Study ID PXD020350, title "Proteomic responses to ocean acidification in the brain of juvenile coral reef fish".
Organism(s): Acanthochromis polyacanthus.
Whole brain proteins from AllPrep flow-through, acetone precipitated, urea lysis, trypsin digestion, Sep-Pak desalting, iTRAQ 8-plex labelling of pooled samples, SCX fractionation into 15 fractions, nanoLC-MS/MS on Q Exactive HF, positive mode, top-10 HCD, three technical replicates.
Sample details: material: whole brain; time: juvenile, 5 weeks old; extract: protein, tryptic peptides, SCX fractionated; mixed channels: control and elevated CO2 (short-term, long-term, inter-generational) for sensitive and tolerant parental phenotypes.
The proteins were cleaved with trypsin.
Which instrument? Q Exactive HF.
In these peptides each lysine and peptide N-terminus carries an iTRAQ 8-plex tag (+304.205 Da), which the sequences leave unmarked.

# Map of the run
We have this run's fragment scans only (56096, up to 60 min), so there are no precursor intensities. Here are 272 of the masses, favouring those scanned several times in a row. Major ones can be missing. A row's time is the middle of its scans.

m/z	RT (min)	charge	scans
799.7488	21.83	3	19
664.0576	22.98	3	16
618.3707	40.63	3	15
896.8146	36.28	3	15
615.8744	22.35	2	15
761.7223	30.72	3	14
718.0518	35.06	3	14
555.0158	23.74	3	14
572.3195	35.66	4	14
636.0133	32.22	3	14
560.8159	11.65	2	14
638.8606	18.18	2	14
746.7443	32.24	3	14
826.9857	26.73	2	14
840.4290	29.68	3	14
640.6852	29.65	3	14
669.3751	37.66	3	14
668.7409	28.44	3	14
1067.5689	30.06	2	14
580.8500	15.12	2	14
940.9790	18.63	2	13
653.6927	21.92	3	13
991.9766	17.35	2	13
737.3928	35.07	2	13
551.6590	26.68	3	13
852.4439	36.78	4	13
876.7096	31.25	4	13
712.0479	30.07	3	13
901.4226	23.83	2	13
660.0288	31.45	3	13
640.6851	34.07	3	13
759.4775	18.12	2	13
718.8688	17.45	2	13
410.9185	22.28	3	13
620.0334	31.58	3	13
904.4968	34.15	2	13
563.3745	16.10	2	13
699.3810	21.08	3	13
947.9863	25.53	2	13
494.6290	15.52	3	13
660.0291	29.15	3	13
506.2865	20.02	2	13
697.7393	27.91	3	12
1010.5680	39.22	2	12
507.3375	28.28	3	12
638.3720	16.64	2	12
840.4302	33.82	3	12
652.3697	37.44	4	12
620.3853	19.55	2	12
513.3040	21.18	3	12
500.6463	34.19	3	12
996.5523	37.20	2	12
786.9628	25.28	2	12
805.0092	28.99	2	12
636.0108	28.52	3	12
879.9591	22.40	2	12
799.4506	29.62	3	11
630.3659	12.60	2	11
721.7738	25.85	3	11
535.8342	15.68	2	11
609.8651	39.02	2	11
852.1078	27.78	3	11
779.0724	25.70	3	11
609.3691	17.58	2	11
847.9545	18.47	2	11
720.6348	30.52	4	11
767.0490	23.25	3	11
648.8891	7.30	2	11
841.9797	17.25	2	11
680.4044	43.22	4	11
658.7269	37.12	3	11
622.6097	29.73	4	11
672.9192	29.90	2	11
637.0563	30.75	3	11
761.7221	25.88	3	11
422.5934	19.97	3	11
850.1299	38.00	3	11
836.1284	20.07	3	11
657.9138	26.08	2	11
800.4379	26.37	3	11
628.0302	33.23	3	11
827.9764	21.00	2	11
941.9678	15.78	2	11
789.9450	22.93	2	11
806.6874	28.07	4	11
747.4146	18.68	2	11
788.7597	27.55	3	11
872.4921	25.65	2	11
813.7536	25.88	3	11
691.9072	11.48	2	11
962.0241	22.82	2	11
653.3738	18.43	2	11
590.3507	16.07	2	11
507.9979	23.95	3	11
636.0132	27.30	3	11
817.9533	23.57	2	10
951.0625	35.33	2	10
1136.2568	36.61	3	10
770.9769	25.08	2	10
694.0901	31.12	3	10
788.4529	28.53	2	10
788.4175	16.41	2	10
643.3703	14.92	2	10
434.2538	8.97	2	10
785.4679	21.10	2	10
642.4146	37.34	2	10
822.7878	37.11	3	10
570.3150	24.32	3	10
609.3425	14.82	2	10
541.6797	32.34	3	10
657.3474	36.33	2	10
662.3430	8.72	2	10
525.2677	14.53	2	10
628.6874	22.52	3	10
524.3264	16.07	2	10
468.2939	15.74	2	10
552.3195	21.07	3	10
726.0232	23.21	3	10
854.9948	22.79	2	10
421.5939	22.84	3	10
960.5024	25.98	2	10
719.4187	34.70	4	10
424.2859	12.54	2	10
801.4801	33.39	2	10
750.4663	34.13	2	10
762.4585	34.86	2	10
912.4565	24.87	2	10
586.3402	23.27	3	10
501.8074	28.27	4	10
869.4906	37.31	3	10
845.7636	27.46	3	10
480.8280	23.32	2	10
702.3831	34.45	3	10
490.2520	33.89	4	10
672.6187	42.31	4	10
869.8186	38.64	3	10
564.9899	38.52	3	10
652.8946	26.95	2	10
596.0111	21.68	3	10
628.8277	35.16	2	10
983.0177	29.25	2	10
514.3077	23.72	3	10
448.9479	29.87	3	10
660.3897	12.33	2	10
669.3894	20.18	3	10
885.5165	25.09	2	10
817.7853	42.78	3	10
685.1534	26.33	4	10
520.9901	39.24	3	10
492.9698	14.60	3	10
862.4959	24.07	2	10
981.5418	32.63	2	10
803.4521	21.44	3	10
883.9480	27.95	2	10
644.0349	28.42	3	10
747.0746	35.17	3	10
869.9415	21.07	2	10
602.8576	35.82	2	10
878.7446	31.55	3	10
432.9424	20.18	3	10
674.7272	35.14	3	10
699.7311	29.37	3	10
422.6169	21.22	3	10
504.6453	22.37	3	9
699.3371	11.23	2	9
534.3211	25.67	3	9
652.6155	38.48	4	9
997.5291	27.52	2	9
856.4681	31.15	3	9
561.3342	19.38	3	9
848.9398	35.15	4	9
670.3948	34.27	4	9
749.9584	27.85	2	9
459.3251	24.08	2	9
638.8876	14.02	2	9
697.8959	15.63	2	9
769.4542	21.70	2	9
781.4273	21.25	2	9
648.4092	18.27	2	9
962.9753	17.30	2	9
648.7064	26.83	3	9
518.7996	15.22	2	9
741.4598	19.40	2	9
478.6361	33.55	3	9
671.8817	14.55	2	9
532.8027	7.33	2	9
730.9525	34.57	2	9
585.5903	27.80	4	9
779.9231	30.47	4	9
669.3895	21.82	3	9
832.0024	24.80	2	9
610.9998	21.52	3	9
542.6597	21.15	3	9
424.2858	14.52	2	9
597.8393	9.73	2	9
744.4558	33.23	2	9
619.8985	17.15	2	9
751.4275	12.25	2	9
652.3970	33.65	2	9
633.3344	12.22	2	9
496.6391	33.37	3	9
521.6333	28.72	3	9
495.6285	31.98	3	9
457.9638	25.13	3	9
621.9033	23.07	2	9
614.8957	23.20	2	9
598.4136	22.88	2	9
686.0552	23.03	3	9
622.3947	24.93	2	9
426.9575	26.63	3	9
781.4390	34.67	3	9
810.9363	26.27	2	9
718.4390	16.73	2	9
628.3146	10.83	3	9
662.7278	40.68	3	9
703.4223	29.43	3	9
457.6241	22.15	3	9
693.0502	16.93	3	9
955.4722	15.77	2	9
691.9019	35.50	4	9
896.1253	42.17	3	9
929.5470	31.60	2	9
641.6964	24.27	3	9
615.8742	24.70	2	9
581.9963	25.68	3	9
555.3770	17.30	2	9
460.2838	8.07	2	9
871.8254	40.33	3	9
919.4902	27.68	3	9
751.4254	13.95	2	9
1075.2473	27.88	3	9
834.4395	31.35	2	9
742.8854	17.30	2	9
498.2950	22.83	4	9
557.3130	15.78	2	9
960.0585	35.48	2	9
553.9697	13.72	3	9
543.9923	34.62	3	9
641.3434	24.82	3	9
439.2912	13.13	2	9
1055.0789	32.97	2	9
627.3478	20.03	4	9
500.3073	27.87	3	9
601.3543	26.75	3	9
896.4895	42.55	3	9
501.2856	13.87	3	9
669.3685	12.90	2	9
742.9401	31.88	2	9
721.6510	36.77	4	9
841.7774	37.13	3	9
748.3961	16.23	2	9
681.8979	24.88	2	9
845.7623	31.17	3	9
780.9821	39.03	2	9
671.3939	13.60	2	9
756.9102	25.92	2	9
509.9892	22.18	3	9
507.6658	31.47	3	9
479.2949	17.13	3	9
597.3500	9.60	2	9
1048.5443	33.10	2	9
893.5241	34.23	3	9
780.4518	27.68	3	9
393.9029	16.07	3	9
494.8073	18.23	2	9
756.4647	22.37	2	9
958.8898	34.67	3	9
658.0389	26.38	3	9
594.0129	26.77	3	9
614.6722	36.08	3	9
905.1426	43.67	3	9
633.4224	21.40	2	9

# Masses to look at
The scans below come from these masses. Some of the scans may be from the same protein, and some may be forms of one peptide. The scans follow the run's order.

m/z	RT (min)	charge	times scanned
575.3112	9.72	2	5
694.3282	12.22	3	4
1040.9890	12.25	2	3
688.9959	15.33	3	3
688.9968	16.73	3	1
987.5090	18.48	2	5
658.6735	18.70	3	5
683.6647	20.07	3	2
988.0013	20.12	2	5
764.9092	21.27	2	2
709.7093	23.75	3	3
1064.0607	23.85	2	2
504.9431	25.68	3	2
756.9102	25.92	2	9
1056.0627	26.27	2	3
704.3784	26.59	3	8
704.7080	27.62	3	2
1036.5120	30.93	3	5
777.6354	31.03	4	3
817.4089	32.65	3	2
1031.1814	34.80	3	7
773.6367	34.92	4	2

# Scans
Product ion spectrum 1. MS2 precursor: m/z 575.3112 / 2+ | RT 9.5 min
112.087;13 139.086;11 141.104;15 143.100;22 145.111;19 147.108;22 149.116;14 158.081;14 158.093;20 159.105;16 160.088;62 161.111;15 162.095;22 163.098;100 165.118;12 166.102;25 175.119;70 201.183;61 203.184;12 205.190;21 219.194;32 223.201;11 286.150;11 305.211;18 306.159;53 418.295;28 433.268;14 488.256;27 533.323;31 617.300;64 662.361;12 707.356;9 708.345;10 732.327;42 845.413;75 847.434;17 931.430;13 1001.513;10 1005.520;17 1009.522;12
Top hit: IDEANQR (99%)
Marked peaks:
imm. R-NH3	112.09
y1-NH3+	158.09
y1+	175.12
y2-NH3+	286.15
whole tag	305.21
b1+	418.30
y4+	488.26
b2+	533.32
y5+	617.30
b3+	662.36
y6+	732.33
b5+	847.43

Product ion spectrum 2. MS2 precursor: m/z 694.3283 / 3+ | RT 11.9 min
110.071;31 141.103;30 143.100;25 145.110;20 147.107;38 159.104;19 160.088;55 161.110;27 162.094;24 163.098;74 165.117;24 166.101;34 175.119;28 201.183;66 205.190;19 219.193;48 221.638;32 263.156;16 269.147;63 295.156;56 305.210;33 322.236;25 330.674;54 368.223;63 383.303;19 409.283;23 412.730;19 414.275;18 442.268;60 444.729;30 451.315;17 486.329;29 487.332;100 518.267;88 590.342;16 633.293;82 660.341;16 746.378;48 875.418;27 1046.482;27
Top hit: HM[Oxidation]ALDM[Oxidation]GNEIDTQNR (99%)
Marked peaks:
imm. H	110.07
y1+	175.12
b1++	221.64
b2++	295.16
whole tag	305.21
b3++	330.67
a1+	414.28
b1+	442.27
b5++	444.73
y4+	518.27
y5+	633.29
b3+	660.34
y6+	746.38
y7+	875.42
y9+	1046.48

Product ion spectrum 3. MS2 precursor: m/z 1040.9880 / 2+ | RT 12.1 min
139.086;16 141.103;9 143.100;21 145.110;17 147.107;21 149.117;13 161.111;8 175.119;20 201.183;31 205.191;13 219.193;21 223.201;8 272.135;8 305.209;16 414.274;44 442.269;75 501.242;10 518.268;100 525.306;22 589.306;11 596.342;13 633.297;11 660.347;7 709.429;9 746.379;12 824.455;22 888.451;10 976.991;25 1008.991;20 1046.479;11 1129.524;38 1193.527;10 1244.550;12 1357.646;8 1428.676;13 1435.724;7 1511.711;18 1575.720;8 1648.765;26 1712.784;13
The same neutral mass as scan 2, in a different charge state and at about the same time. The peaks in common include scan 2's b1+, b3+, y1+, y4+, y5+, y6+ and y9+.
Top hit: HM[Oxidation]ALDM[Oxidation]GNEIDTQNR (99%)
Marked peaks:
y1+	175.12
y2-NH3+	272.14
a1+	414.27
b1+	442.27
y4-NH3+	501.24
y4+	518.27
b2-CH4SO+	525.31
b2+	589.31
b3-CH4SO+	596.34
y5+	633.30
b3+	660.35
b4-CH4SO+	709.43
y6+	746.38
b5-CH4SO+	824.46
b5+	888.45
p-CH4SO++	1008.99
y9+	1046.48
y10-CH4SO+	1129.52
y10+	1193.53
y11-CH4SO+	1244.55
y13-CH4SO+	1428.68

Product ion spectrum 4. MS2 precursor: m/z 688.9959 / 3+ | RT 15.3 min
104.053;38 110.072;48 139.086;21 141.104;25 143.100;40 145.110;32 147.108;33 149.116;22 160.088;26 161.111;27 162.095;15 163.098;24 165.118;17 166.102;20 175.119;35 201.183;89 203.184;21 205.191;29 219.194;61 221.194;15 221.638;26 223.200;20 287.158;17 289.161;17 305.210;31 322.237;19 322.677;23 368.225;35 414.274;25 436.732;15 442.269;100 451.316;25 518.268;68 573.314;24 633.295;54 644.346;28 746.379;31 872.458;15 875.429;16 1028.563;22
Against scan 3, this peptide measures about 16.00 Da lighter. The peaks in common include that scan's b1+, y1+, y4+, y5+ and y6+. Moved by the same mass: scan 3's b2+ to 573.31, b3+ to 644.35, b5+ to 872.46.
Top hit: HMALDM[Oxidation]GNEIDTQNR (99%)
Marked peaks:
imm. M	104.05
imm. H	110.07
y1+	175.12
b1++	221.64
b2++	287.16
y2+	289.16
whole tag	305.21
b3++	322.68
a1+	414.27
b5++	436.73
b1+	442.27
y4+	518.27
b2+	573.31
y5+	633.30
b3+	644.35
y6+	746.38
b5+	872.46
y7+	875.43

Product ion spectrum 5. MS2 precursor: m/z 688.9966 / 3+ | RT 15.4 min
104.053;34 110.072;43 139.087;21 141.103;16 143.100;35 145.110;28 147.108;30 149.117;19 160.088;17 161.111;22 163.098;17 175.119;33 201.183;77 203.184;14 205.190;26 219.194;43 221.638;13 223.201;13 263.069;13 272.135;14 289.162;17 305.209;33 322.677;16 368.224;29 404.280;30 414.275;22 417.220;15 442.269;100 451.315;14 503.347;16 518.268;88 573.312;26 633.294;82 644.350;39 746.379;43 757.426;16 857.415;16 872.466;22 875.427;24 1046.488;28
Same precursor as scan 4 and at about the same time. Shared peaks include scan 4's b3++, b5+, y1+, y2+, y4+, y5+, y6+ and y7+.
Top hit: HMALDM[Oxidation]GNEIDTQNR (99%)
Marked peaks:
imm. M	104.05
imm. H	110.07
y1+	175.12
b1++	221.64
DM[Oxidation] internal	263.07
y2-NH3+	272.14
y2+	289.16
b3++	322.68
a1+	414.28
y3+	417.22
b1+	442.27
y4+	518.27
b2+	573.31
y5+	633.29
b3+	644.35
y6+	746.38
b4+	757.43
y7-H2O+	857.42
b5+	872.47
y7+	875.43
y9+	1046.49

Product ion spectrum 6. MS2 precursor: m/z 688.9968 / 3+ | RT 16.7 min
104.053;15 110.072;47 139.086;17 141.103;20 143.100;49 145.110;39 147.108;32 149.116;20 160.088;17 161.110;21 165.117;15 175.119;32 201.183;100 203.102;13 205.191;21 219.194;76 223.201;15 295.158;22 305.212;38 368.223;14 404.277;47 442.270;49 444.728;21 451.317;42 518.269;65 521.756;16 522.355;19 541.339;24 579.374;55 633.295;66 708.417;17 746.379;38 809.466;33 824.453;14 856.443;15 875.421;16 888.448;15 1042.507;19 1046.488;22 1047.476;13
The same precursor as scan 5. A modification may sit on another residue here, which would move the fragments between the two sites. The peaks in common include that scan's b1+, y1+, y4+, y5+, y6+, y7+ and y9+.
Top hit: HM[Oxidation]ALDMGNEIDTQNR (99%)
Marked peaks:
imm. M	104.05
imm. H	110.07
y1+	175.12
b2++	295.16
whole tag	305.21
b1+	442.27
b5++	444.73
y4+	518.27
y5+	633.30
y6+	746.38
b5-CH4SO+	824.45
y7+	875.42
b5+	888.45
y9+	1046.49

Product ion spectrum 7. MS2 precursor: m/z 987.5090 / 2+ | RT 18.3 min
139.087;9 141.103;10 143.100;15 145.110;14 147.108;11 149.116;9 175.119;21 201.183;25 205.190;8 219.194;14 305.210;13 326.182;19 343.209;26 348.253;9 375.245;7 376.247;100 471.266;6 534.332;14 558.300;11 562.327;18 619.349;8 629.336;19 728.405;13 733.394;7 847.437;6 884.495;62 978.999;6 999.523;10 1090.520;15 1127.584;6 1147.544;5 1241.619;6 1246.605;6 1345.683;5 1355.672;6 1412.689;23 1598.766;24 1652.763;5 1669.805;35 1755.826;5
Top hit: AWGNNQDGVVASQPAR (99%)
Marked peaks:
y1+	175.12
y3-NH3+	326.18
y3+	343.21
a1+	348.25
b1+	376.25
y4+	471.27
a2+	534.33
y5+	558.30
b2+	562.33
b3+	619.35
y6+	629.34
y7+	728.41
b4+	733.39
b5+	847.44
y9+	884.50
p-NH3++	979.00
y10+	999.52
b7+	1090.52
y11+	1127.58
b8+	1147.54
y12+	1241.62
b9+	1246.61
b10+	1345.68
y13+	1355.67
y14+	1412.69
y15+	1598.77

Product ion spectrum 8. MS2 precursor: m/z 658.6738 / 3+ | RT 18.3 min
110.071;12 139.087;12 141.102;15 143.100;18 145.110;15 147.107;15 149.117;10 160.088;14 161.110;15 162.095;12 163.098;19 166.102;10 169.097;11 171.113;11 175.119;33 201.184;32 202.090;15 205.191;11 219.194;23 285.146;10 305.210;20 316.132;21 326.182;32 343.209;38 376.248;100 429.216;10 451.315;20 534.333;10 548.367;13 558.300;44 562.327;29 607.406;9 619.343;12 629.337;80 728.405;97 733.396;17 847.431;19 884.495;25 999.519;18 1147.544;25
The same neutral mass as scan 7, in a different charge state and at about the same time. Shared peaks include scan 7's b8+, y1+, y3+, y5+, y6+, y7+, y9+ and y10+.
Top hit: AWGNNQDGVVASQPAR (99%)
Marked peaks:
PA-CO internal	141.10
PA internal	169.10
VA internal	171.11
y1+	175.12
whole tag	305.21
y3-NH3+	326.18
y3+	343.21
b1+	376.25
a2+	534.33
y5+	558.30
b2+	562.33
y6+	629.34
y7+	728.41
b4+	733.40
b5+	847.43
y9+	884.50
y10+	999.52
b8+	1147.54

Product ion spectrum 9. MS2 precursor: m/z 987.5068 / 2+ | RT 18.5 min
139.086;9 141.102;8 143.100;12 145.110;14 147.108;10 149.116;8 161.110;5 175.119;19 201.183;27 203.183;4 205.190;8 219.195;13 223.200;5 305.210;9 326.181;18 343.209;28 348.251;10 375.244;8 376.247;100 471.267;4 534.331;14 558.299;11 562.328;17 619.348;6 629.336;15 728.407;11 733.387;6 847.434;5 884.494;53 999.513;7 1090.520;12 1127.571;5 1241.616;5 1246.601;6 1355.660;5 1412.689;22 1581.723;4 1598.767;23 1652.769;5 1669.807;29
Same neutral mass as scan 8, at another charge and at about the same time. Shared peaks include that scan's b5+, y1+, y3+, y5+, y6+, y7+, y9+ and y10+.
Top hit: AWGNNQDGVVASQPAR (99%)
Marked peaks:
y1+	175.12
whole tag	305.21
y3-NH3+	326.18
y3+	343.21
a1+	348.25
b1+	376.25
y4+	471.27
a2+	534.33
y5+	558.30
b2+	562.33
b3+	619.35
y6+	629.34
y7+	728.41
b4+	733.39
b5+	847.43
y9+	884.49
y10+	999.51
b7+	1090.52
y11+	1127.57
y12+	1241.62
b9+	1246.60
y13+	1355.66
y14+	1412.69
y15-NH3+	1581.72
y15+	1598.77

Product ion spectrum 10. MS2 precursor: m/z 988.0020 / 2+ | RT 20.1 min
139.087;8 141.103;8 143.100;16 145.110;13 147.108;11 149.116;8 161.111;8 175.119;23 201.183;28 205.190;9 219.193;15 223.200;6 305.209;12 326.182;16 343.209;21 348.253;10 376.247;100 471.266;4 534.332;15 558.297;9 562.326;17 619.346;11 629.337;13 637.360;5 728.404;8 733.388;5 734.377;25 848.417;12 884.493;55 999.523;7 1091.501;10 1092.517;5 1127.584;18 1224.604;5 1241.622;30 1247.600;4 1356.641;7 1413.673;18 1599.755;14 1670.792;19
Relative to scan 7, this peptide measures about 0.99 Da heavier. Shared peaks include that scan's y4+, y5+, y6+, y7+, y9+, y10+, y11+ and y12+. Moved by the same mass: that scan's b4+ to 734.38, b5+ to 848.42, b7+ to 1091.50, b9+ to 1247.60, y13+ to 1356.64.
Top hit: AWGN[Deamidated]NQDGVVASQPAR (98%)
Marked peaks:
y1+	175.12
y3-NH3+	326.18
y3+	343.21
a1+	348.25
b1+	376.25
y4+	471.27
a2+	534.33
y5+	558.30
b2+	562.33
b3+	619.35
y6+	629.34
y7+	728.40
b4+	734.38
b5+	848.42
y9+	884.49
y10+	999.52
b7+	1091.50
y11+	1127.58
y12-NH3+	1224.60
y12+	1241.62
b9+	1247.60
y13+	1356.64
y14+	1413.67
y15+	1599.76

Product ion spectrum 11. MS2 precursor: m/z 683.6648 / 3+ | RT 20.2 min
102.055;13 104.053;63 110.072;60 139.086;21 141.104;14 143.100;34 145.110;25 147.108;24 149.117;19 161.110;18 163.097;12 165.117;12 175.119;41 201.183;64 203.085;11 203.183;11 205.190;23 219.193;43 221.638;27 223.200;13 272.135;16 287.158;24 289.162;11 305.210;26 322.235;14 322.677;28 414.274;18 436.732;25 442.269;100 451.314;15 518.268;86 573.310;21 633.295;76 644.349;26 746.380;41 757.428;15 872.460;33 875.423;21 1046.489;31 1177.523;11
Against scan 4, the neutral mass is about 15.99 Da lighter. Shared peaks include scan 4's b5+, b5++, y1+, y2+, y4+, y5+, y6+ and y7+.
Top hit: HMALDMGNEIDTQNR (99%)
Marked peaks:
imm. E	102.06
imm. M	104.05
imm. H	110.07
y1+	175.12
MA internal	203.09
b1++	221.64
y2-NH3+	272.14
b2++	287.16
y2+	289.16
whole tag	305.21
b3++	322.68
a1+	414.27
b5++	436.73
b1+	442.27
y4+	518.27
b2+	573.31
y5+	633.30
b3+	644.35
y6+	746.38
b4+	757.43
b5+	872.46
y7+	875.42
y9+	1046.49
y10+	1177.52

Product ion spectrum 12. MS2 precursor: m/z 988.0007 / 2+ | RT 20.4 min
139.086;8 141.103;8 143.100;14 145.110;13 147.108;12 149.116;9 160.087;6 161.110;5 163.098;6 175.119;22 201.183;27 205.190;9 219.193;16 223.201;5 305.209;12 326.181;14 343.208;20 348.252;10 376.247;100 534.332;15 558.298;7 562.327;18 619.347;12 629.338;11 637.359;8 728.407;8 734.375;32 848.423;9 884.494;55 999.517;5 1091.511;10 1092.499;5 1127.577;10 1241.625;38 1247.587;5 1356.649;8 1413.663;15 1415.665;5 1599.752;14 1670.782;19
Same precursor as scan 10 and at about the same time. Shared peaks include scan 10's y7+, y9+, y10+, y11+, y12+, y13+, y14+ and y15+.
Top hit: AWGN[Deamidated]NQDGVVASQPAR (99%)
Marked peaks:
y1+	175.12
y3-NH3+	326.18
y3+	343.21
a1+	348.25
b1+	376.25
a2+	534.33
y5+	558.30
b2+	562.33
b3+	619.35
y6+	629.34
y7+	728.41
b4+	734.38
b5+	848.42
y9+	884.49
y10+	999.52
b7+	1091.51
y11+	1127.58
y12+	1241.63
b9+	1247.59
y13+	1356.65
y14+	1413.66
y15+	1599.75

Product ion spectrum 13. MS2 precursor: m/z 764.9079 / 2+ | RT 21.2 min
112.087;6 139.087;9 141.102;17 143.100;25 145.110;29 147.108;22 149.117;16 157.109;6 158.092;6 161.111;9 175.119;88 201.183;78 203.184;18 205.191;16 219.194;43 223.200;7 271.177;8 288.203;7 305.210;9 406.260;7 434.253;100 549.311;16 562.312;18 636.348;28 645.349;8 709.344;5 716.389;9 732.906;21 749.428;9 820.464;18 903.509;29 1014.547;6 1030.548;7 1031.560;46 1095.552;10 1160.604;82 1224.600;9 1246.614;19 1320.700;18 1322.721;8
Top hit: EQM[Oxidation]AISGGFIR (99%)
Marked peaks:
imm. R-NH3	112.09
y1-H2O+	157.11
y1-NH3+	158.09
y1+	175.12
y2-NH3+	271.18
y2+	288.20
whole tag	305.21
a1+	406.26
b1+	434.25
y5+	549.31
b2+	562.31
y6+	636.35
b3-CH4SO+	645.35
b3+	709.34
b4-CH4SO+	716.39
p-CH4SO++	732.91
y7+	749.43
y8+	820.46
b8-CH4SO+	1030.55
y10-CH4SO+	1031.56
y10+	1095.55
b9-NH3+	1224.60

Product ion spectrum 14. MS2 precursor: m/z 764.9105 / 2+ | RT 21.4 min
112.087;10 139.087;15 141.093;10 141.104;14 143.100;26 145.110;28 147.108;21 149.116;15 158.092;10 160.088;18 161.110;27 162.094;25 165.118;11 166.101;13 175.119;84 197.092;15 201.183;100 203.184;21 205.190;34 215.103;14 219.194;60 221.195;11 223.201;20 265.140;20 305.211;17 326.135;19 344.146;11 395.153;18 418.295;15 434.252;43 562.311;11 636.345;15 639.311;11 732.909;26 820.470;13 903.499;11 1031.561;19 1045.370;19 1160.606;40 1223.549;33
The same precursor as scan 13 and at about the same time. Shared peaks include that scan's b1+, b2+, y1+, y6+ and y8+.
Top hit: EQM[Oxidation]AISGGFIR (99%)
Marked peaks:
imm. R-NH3	112.09
y1-NH3+	158.09
y1+	175.12
whole tag	305.21
b1+	434.25
b2+	562.31
y6+	636.35
p-CH4SO++	732.91
y8+	820.47
y9-CH4SO+	903.50
y10-CH4SO+	1031.56

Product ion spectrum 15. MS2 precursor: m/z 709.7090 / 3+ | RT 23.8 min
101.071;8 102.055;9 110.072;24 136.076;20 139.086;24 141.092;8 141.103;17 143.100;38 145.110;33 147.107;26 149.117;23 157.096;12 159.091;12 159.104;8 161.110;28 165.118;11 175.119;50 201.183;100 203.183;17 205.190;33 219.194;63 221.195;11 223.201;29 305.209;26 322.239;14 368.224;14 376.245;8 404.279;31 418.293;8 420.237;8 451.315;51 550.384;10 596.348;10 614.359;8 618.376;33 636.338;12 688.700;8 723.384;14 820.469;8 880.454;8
Against scan 14, this peptide measures about 598.30 Da heavier. Shared peaks include scan 14's y1+, y6+ and y8+.
Top hit: VVDEREQM[Oxidation]AISGGFIR (90%)
Marked peaks:
imm. Q	101.07
imm. E	102.06
y1+	175.12
b1+	404.28
b3+	618.38
y6+	636.34
y8+	820.47

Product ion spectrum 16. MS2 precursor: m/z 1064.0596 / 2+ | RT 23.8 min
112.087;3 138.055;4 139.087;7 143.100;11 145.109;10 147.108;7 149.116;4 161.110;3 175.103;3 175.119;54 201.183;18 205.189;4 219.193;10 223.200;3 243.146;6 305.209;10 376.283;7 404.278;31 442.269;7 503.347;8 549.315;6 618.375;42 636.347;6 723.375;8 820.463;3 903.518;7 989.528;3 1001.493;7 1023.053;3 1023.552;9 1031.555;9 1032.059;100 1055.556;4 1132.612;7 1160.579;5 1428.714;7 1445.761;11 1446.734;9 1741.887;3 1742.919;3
Same neutral mass as scan 15, in a different charge state and at about the same time. Shared peaks include that scan's b1+, b3+, y1+, y6+ and y8+.
Top hit: VVDEREQM[Oxidation]AISGGFIR (99%)
Marked peaks:
imm. R-NH3	112.09
y1+	175.12
whole tag	305.21
a1+	376.28
b1+	404.28
b2+	503.35
y5+	549.32
b3+	618.38
y6+	636.35
y8+	820.46
b5+	903.52
y10-CH4SO+	1031.56
p-CH4SO++	1032.06
p-NH3++	1055.56

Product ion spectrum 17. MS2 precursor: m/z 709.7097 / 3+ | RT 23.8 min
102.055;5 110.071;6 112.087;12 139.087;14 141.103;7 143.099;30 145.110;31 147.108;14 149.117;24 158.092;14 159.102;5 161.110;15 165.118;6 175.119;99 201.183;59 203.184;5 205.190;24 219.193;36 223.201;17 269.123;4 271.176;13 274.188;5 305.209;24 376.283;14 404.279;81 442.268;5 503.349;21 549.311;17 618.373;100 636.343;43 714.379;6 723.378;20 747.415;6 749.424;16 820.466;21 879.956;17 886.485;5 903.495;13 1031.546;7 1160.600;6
Same precursor as scan 15 and at about the same time. Shared peaks include that scan's b1+, b3+, y1+, y6+ and y8+.
Top hit: VVDEREQM[Oxidation]AISGGFIR (99%)
Marked peaks:
imm. E	102.06
imm. R-NH3	112.09
y1-NH3+	158.09
y1+	175.12
y2-NH3+	271.18
whole tag	305.21
a1+	376.28
b1+	404.28
b2+	503.35
y5+	549.31
b3+	618.37
y6+	636.34
b4+	747.42
y7+	749.42
y8+	820.47
b5-NH3+	886.49
y9-CH4SO+	903.50
b7+	1160.60

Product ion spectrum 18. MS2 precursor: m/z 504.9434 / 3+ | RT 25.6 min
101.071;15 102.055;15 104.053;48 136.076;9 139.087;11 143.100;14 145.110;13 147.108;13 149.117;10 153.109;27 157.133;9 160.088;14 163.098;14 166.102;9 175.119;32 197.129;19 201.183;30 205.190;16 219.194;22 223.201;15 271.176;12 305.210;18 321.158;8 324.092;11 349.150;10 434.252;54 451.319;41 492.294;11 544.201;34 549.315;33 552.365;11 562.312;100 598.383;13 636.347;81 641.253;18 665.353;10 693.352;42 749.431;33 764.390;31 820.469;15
Compared with scan 13, the neutral mass is about 15.99 Da lighter. The peaks in common include that scan's b1+, b2+, y1+, y5+, y6+, y7+ and y8+. Shifted by that mass: scan 13's b3+ to 693.35.
Top hit: EQMAISGGFIR (99%)
Marked peaks:
imm. Q	101.07
imm. E	102.06
imm. M	104.05
y1+	175.12
y2-NH3+	271.18
whole tag	305.21
SGGF internal	349.15
b1+	434.25
y4+	492.29
y5+	549.32
b2+	562.31
y6+	636.35
b3+	693.35
y7+	749.43
b4+	764.39
y8+	820.47

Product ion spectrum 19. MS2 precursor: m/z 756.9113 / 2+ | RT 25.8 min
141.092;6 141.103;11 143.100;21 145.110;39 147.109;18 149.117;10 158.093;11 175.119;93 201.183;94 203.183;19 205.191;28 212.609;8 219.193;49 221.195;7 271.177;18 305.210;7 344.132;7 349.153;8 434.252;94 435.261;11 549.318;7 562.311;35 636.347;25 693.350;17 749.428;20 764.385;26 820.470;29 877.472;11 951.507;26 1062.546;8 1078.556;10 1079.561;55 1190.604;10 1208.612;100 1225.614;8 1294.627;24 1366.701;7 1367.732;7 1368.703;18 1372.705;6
Same neutral mass as scan 18, in a different charge state and at about the same time. Recurring here: that scan's b2+, b3+, b4+, y1+, y5+, y6+, y7+ and y8+.
Top hit: EQMAISGGFIR (99%)
Marked peaks:
y1-NH3+	158.09
y1+	175.12
y2-NH3+	271.18
whole tag	305.21
b1+	434.25
y5+	549.32
b2+	562.31
y6+	636.35
b3+	693.35
y7+	749.43
b4+	764.39
y8+	820.47
b5+	877.47
y9+	951.51
y10-NH3+	1062.55
b8+	1078.56
y10+	1079.56
b9-NH3+	1208.61
b9+	1225.61

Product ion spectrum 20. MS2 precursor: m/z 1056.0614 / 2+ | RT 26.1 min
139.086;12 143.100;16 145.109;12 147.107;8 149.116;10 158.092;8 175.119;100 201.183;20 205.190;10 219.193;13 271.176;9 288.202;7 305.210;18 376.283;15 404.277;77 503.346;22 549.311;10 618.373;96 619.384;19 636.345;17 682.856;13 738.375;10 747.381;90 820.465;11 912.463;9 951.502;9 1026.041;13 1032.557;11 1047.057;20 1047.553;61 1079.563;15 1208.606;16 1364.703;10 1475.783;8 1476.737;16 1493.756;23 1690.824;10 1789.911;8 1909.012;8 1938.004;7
Relative to scan 16, the neutral mass is about 16.00 Da lighter. Shared peaks include that scan's b1+, b2+, b3+, y1+, y5+, y6+ and y8+.
Top hit: VVDEREQMAISGGFIR (99%)
Marked peaks:
y1-NH3+	158.09
y1+	175.12
y2-NH3+	271.18
y2+	288.20
whole tag	305.21
a1+	376.28
b1+	404.28
b2+	503.35
y5+	549.31
b3+	618.37
y6+	636.35
y12++	682.86
y13-H2O++	738.38
y13++	747.38
y8+	820.47
b14++	912.46
y9+	951.50
b6+	1032.56
p-H2O++	1047.06
p-NH3++	1047.55
y10+	1079.56
y11+	1208.61
y12+	1364.70
b10+	1475.78
y13-NH3+	1476.74
y13+	1493.76
y15-NH3+	1690.82

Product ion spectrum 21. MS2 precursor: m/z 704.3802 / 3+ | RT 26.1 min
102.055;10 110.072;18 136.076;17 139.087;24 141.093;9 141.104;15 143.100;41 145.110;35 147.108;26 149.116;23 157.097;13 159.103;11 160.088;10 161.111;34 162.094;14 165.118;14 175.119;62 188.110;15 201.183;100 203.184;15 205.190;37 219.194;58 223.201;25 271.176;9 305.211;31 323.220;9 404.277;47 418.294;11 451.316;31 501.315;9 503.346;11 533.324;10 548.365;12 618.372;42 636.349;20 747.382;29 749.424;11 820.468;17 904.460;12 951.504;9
The same neutral mass as scan 20, at another charge and at about the same time. The peaks in common include that scan's b1+, b2+, b3+, y1+, y6+, y8+, y9+ and y13++.
Top hit: VVDEREQMAISGGFIR (99%)
Marked peaks:
imm. E	102.06
y1+	175.12
y2-NH3+	271.18
whole tag	305.21
b1+	404.28
b2+	503.35
b3+	618.37
y6+	636.35
y13++	747.38
y7+	749.42
y8+	820.47
y9+	951.50

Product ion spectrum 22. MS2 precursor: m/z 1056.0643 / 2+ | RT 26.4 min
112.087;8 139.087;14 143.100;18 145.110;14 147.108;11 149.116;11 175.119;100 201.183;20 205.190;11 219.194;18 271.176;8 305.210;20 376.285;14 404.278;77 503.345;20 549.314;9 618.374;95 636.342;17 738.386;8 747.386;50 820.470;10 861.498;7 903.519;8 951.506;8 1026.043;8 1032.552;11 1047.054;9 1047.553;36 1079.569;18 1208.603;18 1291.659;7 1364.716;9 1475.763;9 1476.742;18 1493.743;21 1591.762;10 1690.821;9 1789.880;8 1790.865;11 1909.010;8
The same neutral mass as scan 21, at another charge and at about the same time. The peaks in common include scan 21's b1+, b2+, b3+, y1+, y6+, y8+, y9+ and y13++.
Top hit: VVDEREQMAISGGFIR (99%)
Marked peaks:
imm. R-NH3	112.09
y1+	175.12
y2-NH3+	271.18
whole tag	305.21
a1+	376.29
b1+	404.28
b2+	503.35
y5+	549.31
b3+	618.37
y6+	636.34
b10++	738.39
y13++	747.39
y8+	820.47
b5+	903.52
y9+	951.51
b6+	1032.55
p-H2O++	1047.05
p-NH3++	1047.55
y10+	1079.57
y11+	1208.60
b8+	1291.66
y12+	1364.72
b10+	1475.76
y13-NH3+	1476.74
y13+	1493.74
y14-NH3+	1591.76
y15-NH3+	1690.82

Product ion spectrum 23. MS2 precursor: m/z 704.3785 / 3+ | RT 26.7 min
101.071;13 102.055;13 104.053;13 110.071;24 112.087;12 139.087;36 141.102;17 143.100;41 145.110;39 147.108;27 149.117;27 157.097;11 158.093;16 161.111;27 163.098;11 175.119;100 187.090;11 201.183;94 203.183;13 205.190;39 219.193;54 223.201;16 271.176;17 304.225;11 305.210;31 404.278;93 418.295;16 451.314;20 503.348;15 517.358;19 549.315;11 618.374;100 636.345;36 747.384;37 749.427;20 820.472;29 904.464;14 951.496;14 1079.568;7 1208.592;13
The same neutral mass as scan 22, at another charge and at about the same time. The peaks in common include scan 22's y1+, y5+, y6+, y8+, y9+, y10+, y11+ and y13++.
Top hit: VVDEREQMAISGGFIR (99%)
Marked peaks:
imm. Q	101.07
imm. E	102.06
imm. M	104.05
imm. R-NH3	112.09
y1-NH3+	158.09
y1+	175.12
y2-NH3+	271.18
whole tag	305.21
b1+	404.28
b2+	503.35
y5+	549.32
b3+	618.37
y6+	636.35
y13++	747.38
y7+	749.43
y8+	820.47
y9+	951.50
y10+	1079.57
y11+	1208.59

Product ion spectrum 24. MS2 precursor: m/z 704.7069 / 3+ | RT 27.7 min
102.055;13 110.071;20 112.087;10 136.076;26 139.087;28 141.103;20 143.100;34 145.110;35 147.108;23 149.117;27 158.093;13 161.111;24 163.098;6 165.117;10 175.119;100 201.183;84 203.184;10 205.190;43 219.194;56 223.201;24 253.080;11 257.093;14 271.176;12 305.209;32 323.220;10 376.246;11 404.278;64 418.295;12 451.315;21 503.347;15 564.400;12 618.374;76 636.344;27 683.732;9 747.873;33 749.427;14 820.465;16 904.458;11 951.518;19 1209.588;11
Relative to scan 21, the neutral mass is about 0.98 Da heavier. The peaks in common include that scan's b1+, b2+, b3+, y1+, y6+, y7+ and y8+. Shifted by that mass, divided by the ion's charge: that scan's y13++ to 747.87.
Top hit: VVDEREQ[Deamidated]MAISGGFIR (95%)
Marked peaks:
imm. E	102.06
imm. R-NH3	112.09
y1-NH3+	158.09
y1+	175.12
y2-NH3+	271.18
whole tag	305.21
b1+	404.28
b2+	503.35
b3+	618.37
y6+	636.34
y13++	747.87
y7+	749.43
y8+	820.47
y11+	1209.59

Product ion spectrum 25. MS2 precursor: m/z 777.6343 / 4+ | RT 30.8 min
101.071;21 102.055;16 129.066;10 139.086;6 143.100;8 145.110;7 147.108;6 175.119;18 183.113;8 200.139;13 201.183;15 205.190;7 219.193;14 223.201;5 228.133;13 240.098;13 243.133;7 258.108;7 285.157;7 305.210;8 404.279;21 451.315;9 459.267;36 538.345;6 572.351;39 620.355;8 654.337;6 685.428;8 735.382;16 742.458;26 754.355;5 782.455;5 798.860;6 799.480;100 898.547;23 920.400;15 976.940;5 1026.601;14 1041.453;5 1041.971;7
Top hit: VTDDARENEM[Oxidation]DENLEQVGGIIGNLR (99%)
Marked peaks:
imm. Q	101.07
imm. E	102.06
y1+	175.12
NL-CO internal	200.14
NL internal	228.13
EQ-H2O internal	240.10
LE internal	243.13
EQ internal	258.11
QVG internal	285.16
whole tag	305.21
b1+	404.28
y4+	459.27
y5+	572.35
b3+	620.36
y6+	685.43
b4+	735.38
y7+	742.46
y8-NH3+	782.46
b11++	798.86
y8+	799.48
y9+	898.55
b13++	920.40
b14++	976.94
y10+	1026.60
b15++	1041.45

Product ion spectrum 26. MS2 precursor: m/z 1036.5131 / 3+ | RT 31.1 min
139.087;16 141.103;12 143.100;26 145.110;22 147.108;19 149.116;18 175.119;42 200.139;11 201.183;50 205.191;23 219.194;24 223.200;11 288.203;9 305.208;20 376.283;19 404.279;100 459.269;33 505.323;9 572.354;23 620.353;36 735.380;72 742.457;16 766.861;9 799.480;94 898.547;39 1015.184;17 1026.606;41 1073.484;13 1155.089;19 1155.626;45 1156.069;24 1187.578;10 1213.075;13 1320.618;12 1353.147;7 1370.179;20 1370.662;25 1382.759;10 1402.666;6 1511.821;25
The same neutral mass as scan 25, at another charge and at about the same time. The peaks in common include scan 25's b4+, y1+, y4+, y5+, y7+, y8+, y9+ and y10+.
Top hit: VTDDARENEM[Oxidation]DENLEQVGGIIGNLR (99%)
Marked peaks:
y1+	175.12
y2+	288.20
a1+	376.28
b1+	404.28
y4+	459.27
b2+	505.32
y5+	572.35
b3+	620.35
b4+	735.38
y7+	742.46
y8+	799.48
y9+	898.55
p-CH4SO+++	1015.18
y10+	1026.61
y11+	1155.63
b8-H2O+	1187.58
y13+	1382.76
y14+	1511.82

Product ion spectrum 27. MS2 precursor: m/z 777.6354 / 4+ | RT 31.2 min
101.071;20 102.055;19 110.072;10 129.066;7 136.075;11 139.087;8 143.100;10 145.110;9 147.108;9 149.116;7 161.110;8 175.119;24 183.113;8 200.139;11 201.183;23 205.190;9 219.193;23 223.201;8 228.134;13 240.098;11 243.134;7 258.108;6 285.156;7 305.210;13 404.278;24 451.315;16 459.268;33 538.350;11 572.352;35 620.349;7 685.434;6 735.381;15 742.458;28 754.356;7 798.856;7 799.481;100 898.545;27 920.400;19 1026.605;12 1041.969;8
Same precursor as scan 25 and at about the same time. Recurring here: scan 25's y1+, y4+, y5+, y6+, y7+, y8+, y9+ and y10+.
Top hit: VTDDARENEM[Oxidation]DENLEQVGGIIGNLR (99%)
Marked peaks:
imm. Q	101.07
imm. E	102.06
y1+	175.12
NL-CO internal	200.14
NL internal	228.13
EQ-H2O internal	240.10
LE internal	243.13
EQ internal	258.11
QVG internal	285.16
whole tag	305.21
b1+	404.28
y4+	459.27
y5+	572.35
b3+	620.35
y6+	685.43
b4+	735.38
y7+	742.46
b11++	798.86
y8+	799.48
y9+	898.55
b13++	920.40
y10+	1026.61

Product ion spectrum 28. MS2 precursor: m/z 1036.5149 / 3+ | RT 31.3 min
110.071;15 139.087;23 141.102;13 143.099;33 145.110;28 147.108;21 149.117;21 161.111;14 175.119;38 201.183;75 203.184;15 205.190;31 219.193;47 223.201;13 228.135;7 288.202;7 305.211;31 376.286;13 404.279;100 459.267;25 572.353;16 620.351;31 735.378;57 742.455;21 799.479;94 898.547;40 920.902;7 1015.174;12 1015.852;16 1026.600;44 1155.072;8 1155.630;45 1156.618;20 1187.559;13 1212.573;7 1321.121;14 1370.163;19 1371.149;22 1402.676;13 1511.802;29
Same precursor as scan 26 and at about the same time. The peaks in common include scan 26's y4+, y5+, y7+, y8+, y9+, y10+, y11+ and y14+.
Top hit: VTDDARENEM[Oxidation]DENLEQVGGIIGNLR (99%)
Marked peaks:
y1+	175.12
NL internal	228.14
y2+	288.20
whole tag	305.21
a1+	376.29
b1+	404.28
y4+	459.27
y5+	572.35
b3+	620.35
b4+	735.38
y7+	742.46
y8+	799.48
y9+	898.55
p-CH4SO+++	1015.17
y10+	1026.60
y11+	1155.63
y14+	1511.80

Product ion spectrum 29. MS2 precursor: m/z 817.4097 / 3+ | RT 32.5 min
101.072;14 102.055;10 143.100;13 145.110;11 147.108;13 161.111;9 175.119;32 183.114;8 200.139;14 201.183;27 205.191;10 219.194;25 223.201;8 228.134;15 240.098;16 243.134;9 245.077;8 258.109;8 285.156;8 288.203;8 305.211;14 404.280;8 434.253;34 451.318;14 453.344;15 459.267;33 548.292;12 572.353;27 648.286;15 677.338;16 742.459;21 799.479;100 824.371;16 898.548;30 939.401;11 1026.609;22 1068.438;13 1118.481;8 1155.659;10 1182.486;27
Compared with scan 25, the neutral mass is about 657.30 Da lighter. The peaks in common include that scan's y1+, y4+, y5+, y7+, y8+, y9+ and y10+.
Top hit: ENEM[Oxidation]DENLEQVGGIIGNLR (99%)
Marked peaks:
imm. Q	101.07
imm. E	102.06
y1+	175.12
NL-CO internal	200.14
NL internal	228.13
EQ-H2O internal	240.10
LE internal	243.13
DE internal	245.08
EQ internal	258.11
QVG internal	285.16
y2+	288.20
whole tag	305.21
b1+	434.25
y4+	459.27
b2+	548.29
y5+	572.35
b3+	677.34
y7+	742.46
y8+	799.48
b4+	824.37
y9+	898.55
b5+	939.40
y10+	1026.61
b6+	1068.44
b7-CH4SO+	1118.48
y11+	1155.66
b7+	1182.49

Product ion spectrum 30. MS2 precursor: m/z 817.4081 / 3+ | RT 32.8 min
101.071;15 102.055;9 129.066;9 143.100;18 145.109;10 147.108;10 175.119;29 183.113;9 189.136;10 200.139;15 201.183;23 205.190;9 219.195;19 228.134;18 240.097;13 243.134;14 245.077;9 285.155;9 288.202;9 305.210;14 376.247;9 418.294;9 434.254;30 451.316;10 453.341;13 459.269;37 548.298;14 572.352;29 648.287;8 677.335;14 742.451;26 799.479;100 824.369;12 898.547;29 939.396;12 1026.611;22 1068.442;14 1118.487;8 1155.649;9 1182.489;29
The same precursor as scan 29 and at about the same time. Recurring here: scan 29's y2+, y4+, y5+, y7+, y8+, y9+, y10+ and y11+.
Top hit: ENEM[Oxidation]DENLEQVGGIIGNLR (99%)
Marked peaks:
imm. Q	101.07
imm. E	102.06
y1+	175.12
NL-CO internal	200.14
NL internal	228.13
LE internal	243.13
DE internal	245.08
QVG internal	285.16
y2+	288.20
b1+	434.25
y4+	459.27
b2+	548.30
y5+	572.35
b3+	677.34
y7+	742.45
y8+	799.48
b4+	824.37
y9+	898.55
b5+	939.40
y10+	1026.61
b6+	1068.44
b7-CH4SO+	1118.49
y11+	1155.65
b7+	1182.49

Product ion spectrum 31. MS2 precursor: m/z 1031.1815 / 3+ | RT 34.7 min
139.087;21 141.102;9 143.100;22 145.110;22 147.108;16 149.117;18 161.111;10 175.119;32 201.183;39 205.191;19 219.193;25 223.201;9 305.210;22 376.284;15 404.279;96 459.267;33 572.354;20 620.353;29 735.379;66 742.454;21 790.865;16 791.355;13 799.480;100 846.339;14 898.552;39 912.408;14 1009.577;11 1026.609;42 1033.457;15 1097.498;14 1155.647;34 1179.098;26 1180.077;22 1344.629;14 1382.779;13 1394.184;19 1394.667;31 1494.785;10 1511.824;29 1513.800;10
Against scan 25, the neutral mass is about 15.99 Da lighter. The peaks in common include scan 25's b4+, y1+, y4+, y5+, y7+, y8+, y9+ and y10+. Moved by the same mass, divided by the ion's charge: scan 25's b11++ to 790.87, b13++ to 912.41, b15++ to 1033.46.
Top hit: VTDDARENEMDENLEQVGGIIGNLR (99%)
Marked peaks:
y1+	175.12
a1+	376.28
b1+	404.28
y4+	459.27
y5+	572.35
b3+	620.35
b4+	735.38
y7+	742.45
b11++	790.87
y8+	799.48
y9+	898.55
b13++	912.41
y10-NH3+	1009.58
y10+	1026.61
b15++	1033.46
b16++	1097.50
y11+	1155.65
y21++	1179.10
y24++	1344.63
y13+	1382.78
y14-NH3+	1494.79
y14+	1511.82

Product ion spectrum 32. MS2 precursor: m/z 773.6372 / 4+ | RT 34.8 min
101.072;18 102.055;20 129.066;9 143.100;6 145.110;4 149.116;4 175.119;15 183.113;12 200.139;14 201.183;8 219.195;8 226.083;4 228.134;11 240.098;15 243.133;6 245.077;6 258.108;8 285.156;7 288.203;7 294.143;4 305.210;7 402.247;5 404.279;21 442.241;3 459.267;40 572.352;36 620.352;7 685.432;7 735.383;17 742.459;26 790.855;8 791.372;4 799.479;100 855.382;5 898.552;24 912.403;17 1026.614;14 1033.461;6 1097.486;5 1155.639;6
The same neutral mass as scan 31, in a different charge state and at about the same time. The peaks in common include scan 31's y1+, y4+, y5+, y7+, y8+, y9+, y10+ and y11+.
Top hit: VTDDARENEMDENLEQVGGIIGNLR (99%)
Marked peaks:
imm. Q	101.07
imm. E	102.06
y1+	175.12
NL-CO internal	200.14
NL internal	228.13
EQ-H2O internal	240.10
LE internal	243.13
DE internal	245.08
EQ internal	258.11
QVG internal	285.16
y2+	288.20
whole tag	305.21
y3+	402.25
b1+	404.28
y4-NH3+	442.24
y4+	459.27
y5+	572.35
b3+	620.35
y6+	685.43
b4+	735.38
y7+	742.46
b11++	790.86
y8+	799.48
b12++	855.38
y9+	898.55
b13++	912.40
y10+	1026.61
b15++	1033.46
b16++	1097.49
y11+	1155.64

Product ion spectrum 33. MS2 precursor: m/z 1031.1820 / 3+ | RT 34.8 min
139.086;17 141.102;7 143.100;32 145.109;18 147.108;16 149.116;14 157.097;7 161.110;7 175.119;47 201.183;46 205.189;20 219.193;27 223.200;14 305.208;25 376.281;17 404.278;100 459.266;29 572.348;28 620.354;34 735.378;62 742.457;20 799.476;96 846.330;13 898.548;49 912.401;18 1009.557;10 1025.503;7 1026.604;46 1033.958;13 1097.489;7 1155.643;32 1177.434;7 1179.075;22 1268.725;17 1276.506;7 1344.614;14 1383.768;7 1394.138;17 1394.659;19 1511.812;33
The same precursor as scan 31 and at about the same time. Recurring here: that scan's y7+, y8+, y9+, y10+, y11+, y14+, y21++ and y24++.
Top hit: VTDDARENEMDENLEQVGGIIGNLR (99%)
Marked peaks:
VG internal	157.10
y1+	175.12
a1+	376.28
b1+	404.28
y4+	459.27
y5+	572.35
b3+	620.35
b4+	735.38
y7+	742.46
y8+	799.48
y9+	898.55
b13++	912.40
p-NH3+++	1025.50
y10+	1026.60
b16++	1097.49
y11+	1155.64
y21++	1179.08
y12+	1268.73
y24++	1344.61
b23-NH3++	1394.14
y14+	1511.81

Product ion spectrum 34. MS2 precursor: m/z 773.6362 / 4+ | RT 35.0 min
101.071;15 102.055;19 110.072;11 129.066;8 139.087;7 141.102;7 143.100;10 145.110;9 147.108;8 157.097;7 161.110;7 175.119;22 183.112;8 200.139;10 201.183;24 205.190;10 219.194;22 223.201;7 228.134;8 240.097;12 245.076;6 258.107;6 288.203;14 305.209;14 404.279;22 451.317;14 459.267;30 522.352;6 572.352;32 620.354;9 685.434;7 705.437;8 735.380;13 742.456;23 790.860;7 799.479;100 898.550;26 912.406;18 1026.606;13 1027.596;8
Same precursor as scan 32 and at about the same time. Shared peaks include scan 32's y2+, y4+, y5+, y6+, y7+, y8+, y9+ and y10+.
Top hit: VTDDARENEMDENLEQVGGIIGNLR (99%)
Marked peaks:
imm. Q	101.07
imm. E	102.06
VG internal	157.10
y1+	175.12
NL-CO internal	200.14
NL internal	228.13
EQ-H2O internal	240.10
DE internal	245.08
EQ internal	258.11
y2+	288.20
b1+	404.28
y4+	459.27
y5+	572.35
b3+	620.35
y6+	685.43
b4+	735.38
y7+	742.46
b11++	790.86
y8+	799.48
y9+	898.55
b13++	912.41
y10+	1026.61

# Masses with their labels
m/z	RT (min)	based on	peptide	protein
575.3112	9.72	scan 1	IDEANQR	Multifunctional fusion protein (A0A3Q1FBZ5)
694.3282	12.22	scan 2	HM[Oxidation]ALDM[Oxidation]GNEIDTQNR	Multifunctional fusion protein (A0A3Q1FBZ5)
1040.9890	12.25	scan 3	HM[Oxidation]ALDM[Oxidation]GNEIDTQNR	Multifunctional fusion protein (A0A3Q1FBZ5)
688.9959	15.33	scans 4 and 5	HMALDM[Oxidation]GNEIDTQNR	Multifunctional fusion protein (A0A3Q1FBZ5)
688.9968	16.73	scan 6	HM[Oxidation]ALDMGNEIDTQNR	Multifunctional fusion protein (A0A3Q1FBZ5)
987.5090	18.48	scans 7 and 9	AWGNNQDGVVASQPAR	Multifunctional fusion protein (A0A3Q1FBZ5)
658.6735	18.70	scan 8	AWGNNQDGVVASQPAR	Multifunctional fusion protein (A0A3Q1FBZ5)
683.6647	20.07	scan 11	HMALDMGNEIDTQNR	Multifunctional fusion protein (A0A3Q1FBZ5)
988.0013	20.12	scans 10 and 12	AWGN[Deamidated]NQDGVVASQPAR	Multifunctional fusion protein (A0A3Q1FBZ5)
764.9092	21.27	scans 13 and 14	EQM[Oxidation]AISGGFIR	Multifunctional fusion protein (A0A3Q1FBZ5)
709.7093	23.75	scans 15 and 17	VVDEREQM[Oxidation]AISGGFIR	Multifunctional fusion protein (A0A3Q1FBZ5)
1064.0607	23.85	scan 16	VVDEREQM[Oxidation]AISGGFIR	Multifunctional fusion protein (A0A3Q1FBZ5)
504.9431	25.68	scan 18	EQMAISGGFIR	Multifunctional fusion protein (A0A3Q1FBZ5)
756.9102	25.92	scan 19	EQMAISGGFIR	Multifunctional fusion protein (A0A3Q1FBZ5)
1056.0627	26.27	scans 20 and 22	VVDEREQMAISGGFIR	Multifunctional fusion protein (A0A3Q1FBZ5)
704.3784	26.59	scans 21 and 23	VVDEREQMAISGGFIR	Multifunctional fusion protein (A0A3Q1FBZ5)
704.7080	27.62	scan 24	VVDEREQ[Deamidated]MAISGGFIR	Multifunctional fusion protein (A0A3Q1FBZ5)
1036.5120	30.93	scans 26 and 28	VTDDARENEM[Oxidation]DENLEQVGGIIGNLR	Multifunctional fusion protein (A0A3Q1FBZ5)
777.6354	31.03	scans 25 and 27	VTDDARENEM[Oxidation]DENLEQVGGIIGNLR	Multifunctional fusion protein (A0A3Q1FBZ5)
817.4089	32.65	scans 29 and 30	ENEM[Oxidation]DENLEQVGGIIGNLR	Multifunctional fusion protein (A0A3Q1FBZ5)
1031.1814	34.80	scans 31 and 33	VTDDARENEMDENLEQVGGIIGNLR	Multifunctional fusion protein (A0A3Q1FBZ5)
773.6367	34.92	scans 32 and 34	VTDDARENEMDENLEQVGGIIGNLR	Multifunctional fusion protein (A0A3Q1FBZ5)

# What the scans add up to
- Scans 1, 2, 3, 4, 5, 6, 7, 8, 9, 10, 11, 12, 13, 14, 15, 16, 17, 18, 19, 20, 21, 22, 23, 24, 25, 26, 27, 28, 29, 30, 31, 32, 33 and 34: 7 peptides of Multifunctional fusion protein (A0A3Q1FBZ5). These scans cover residues 102-133, 135-174 and 190-196 of its 204 residues.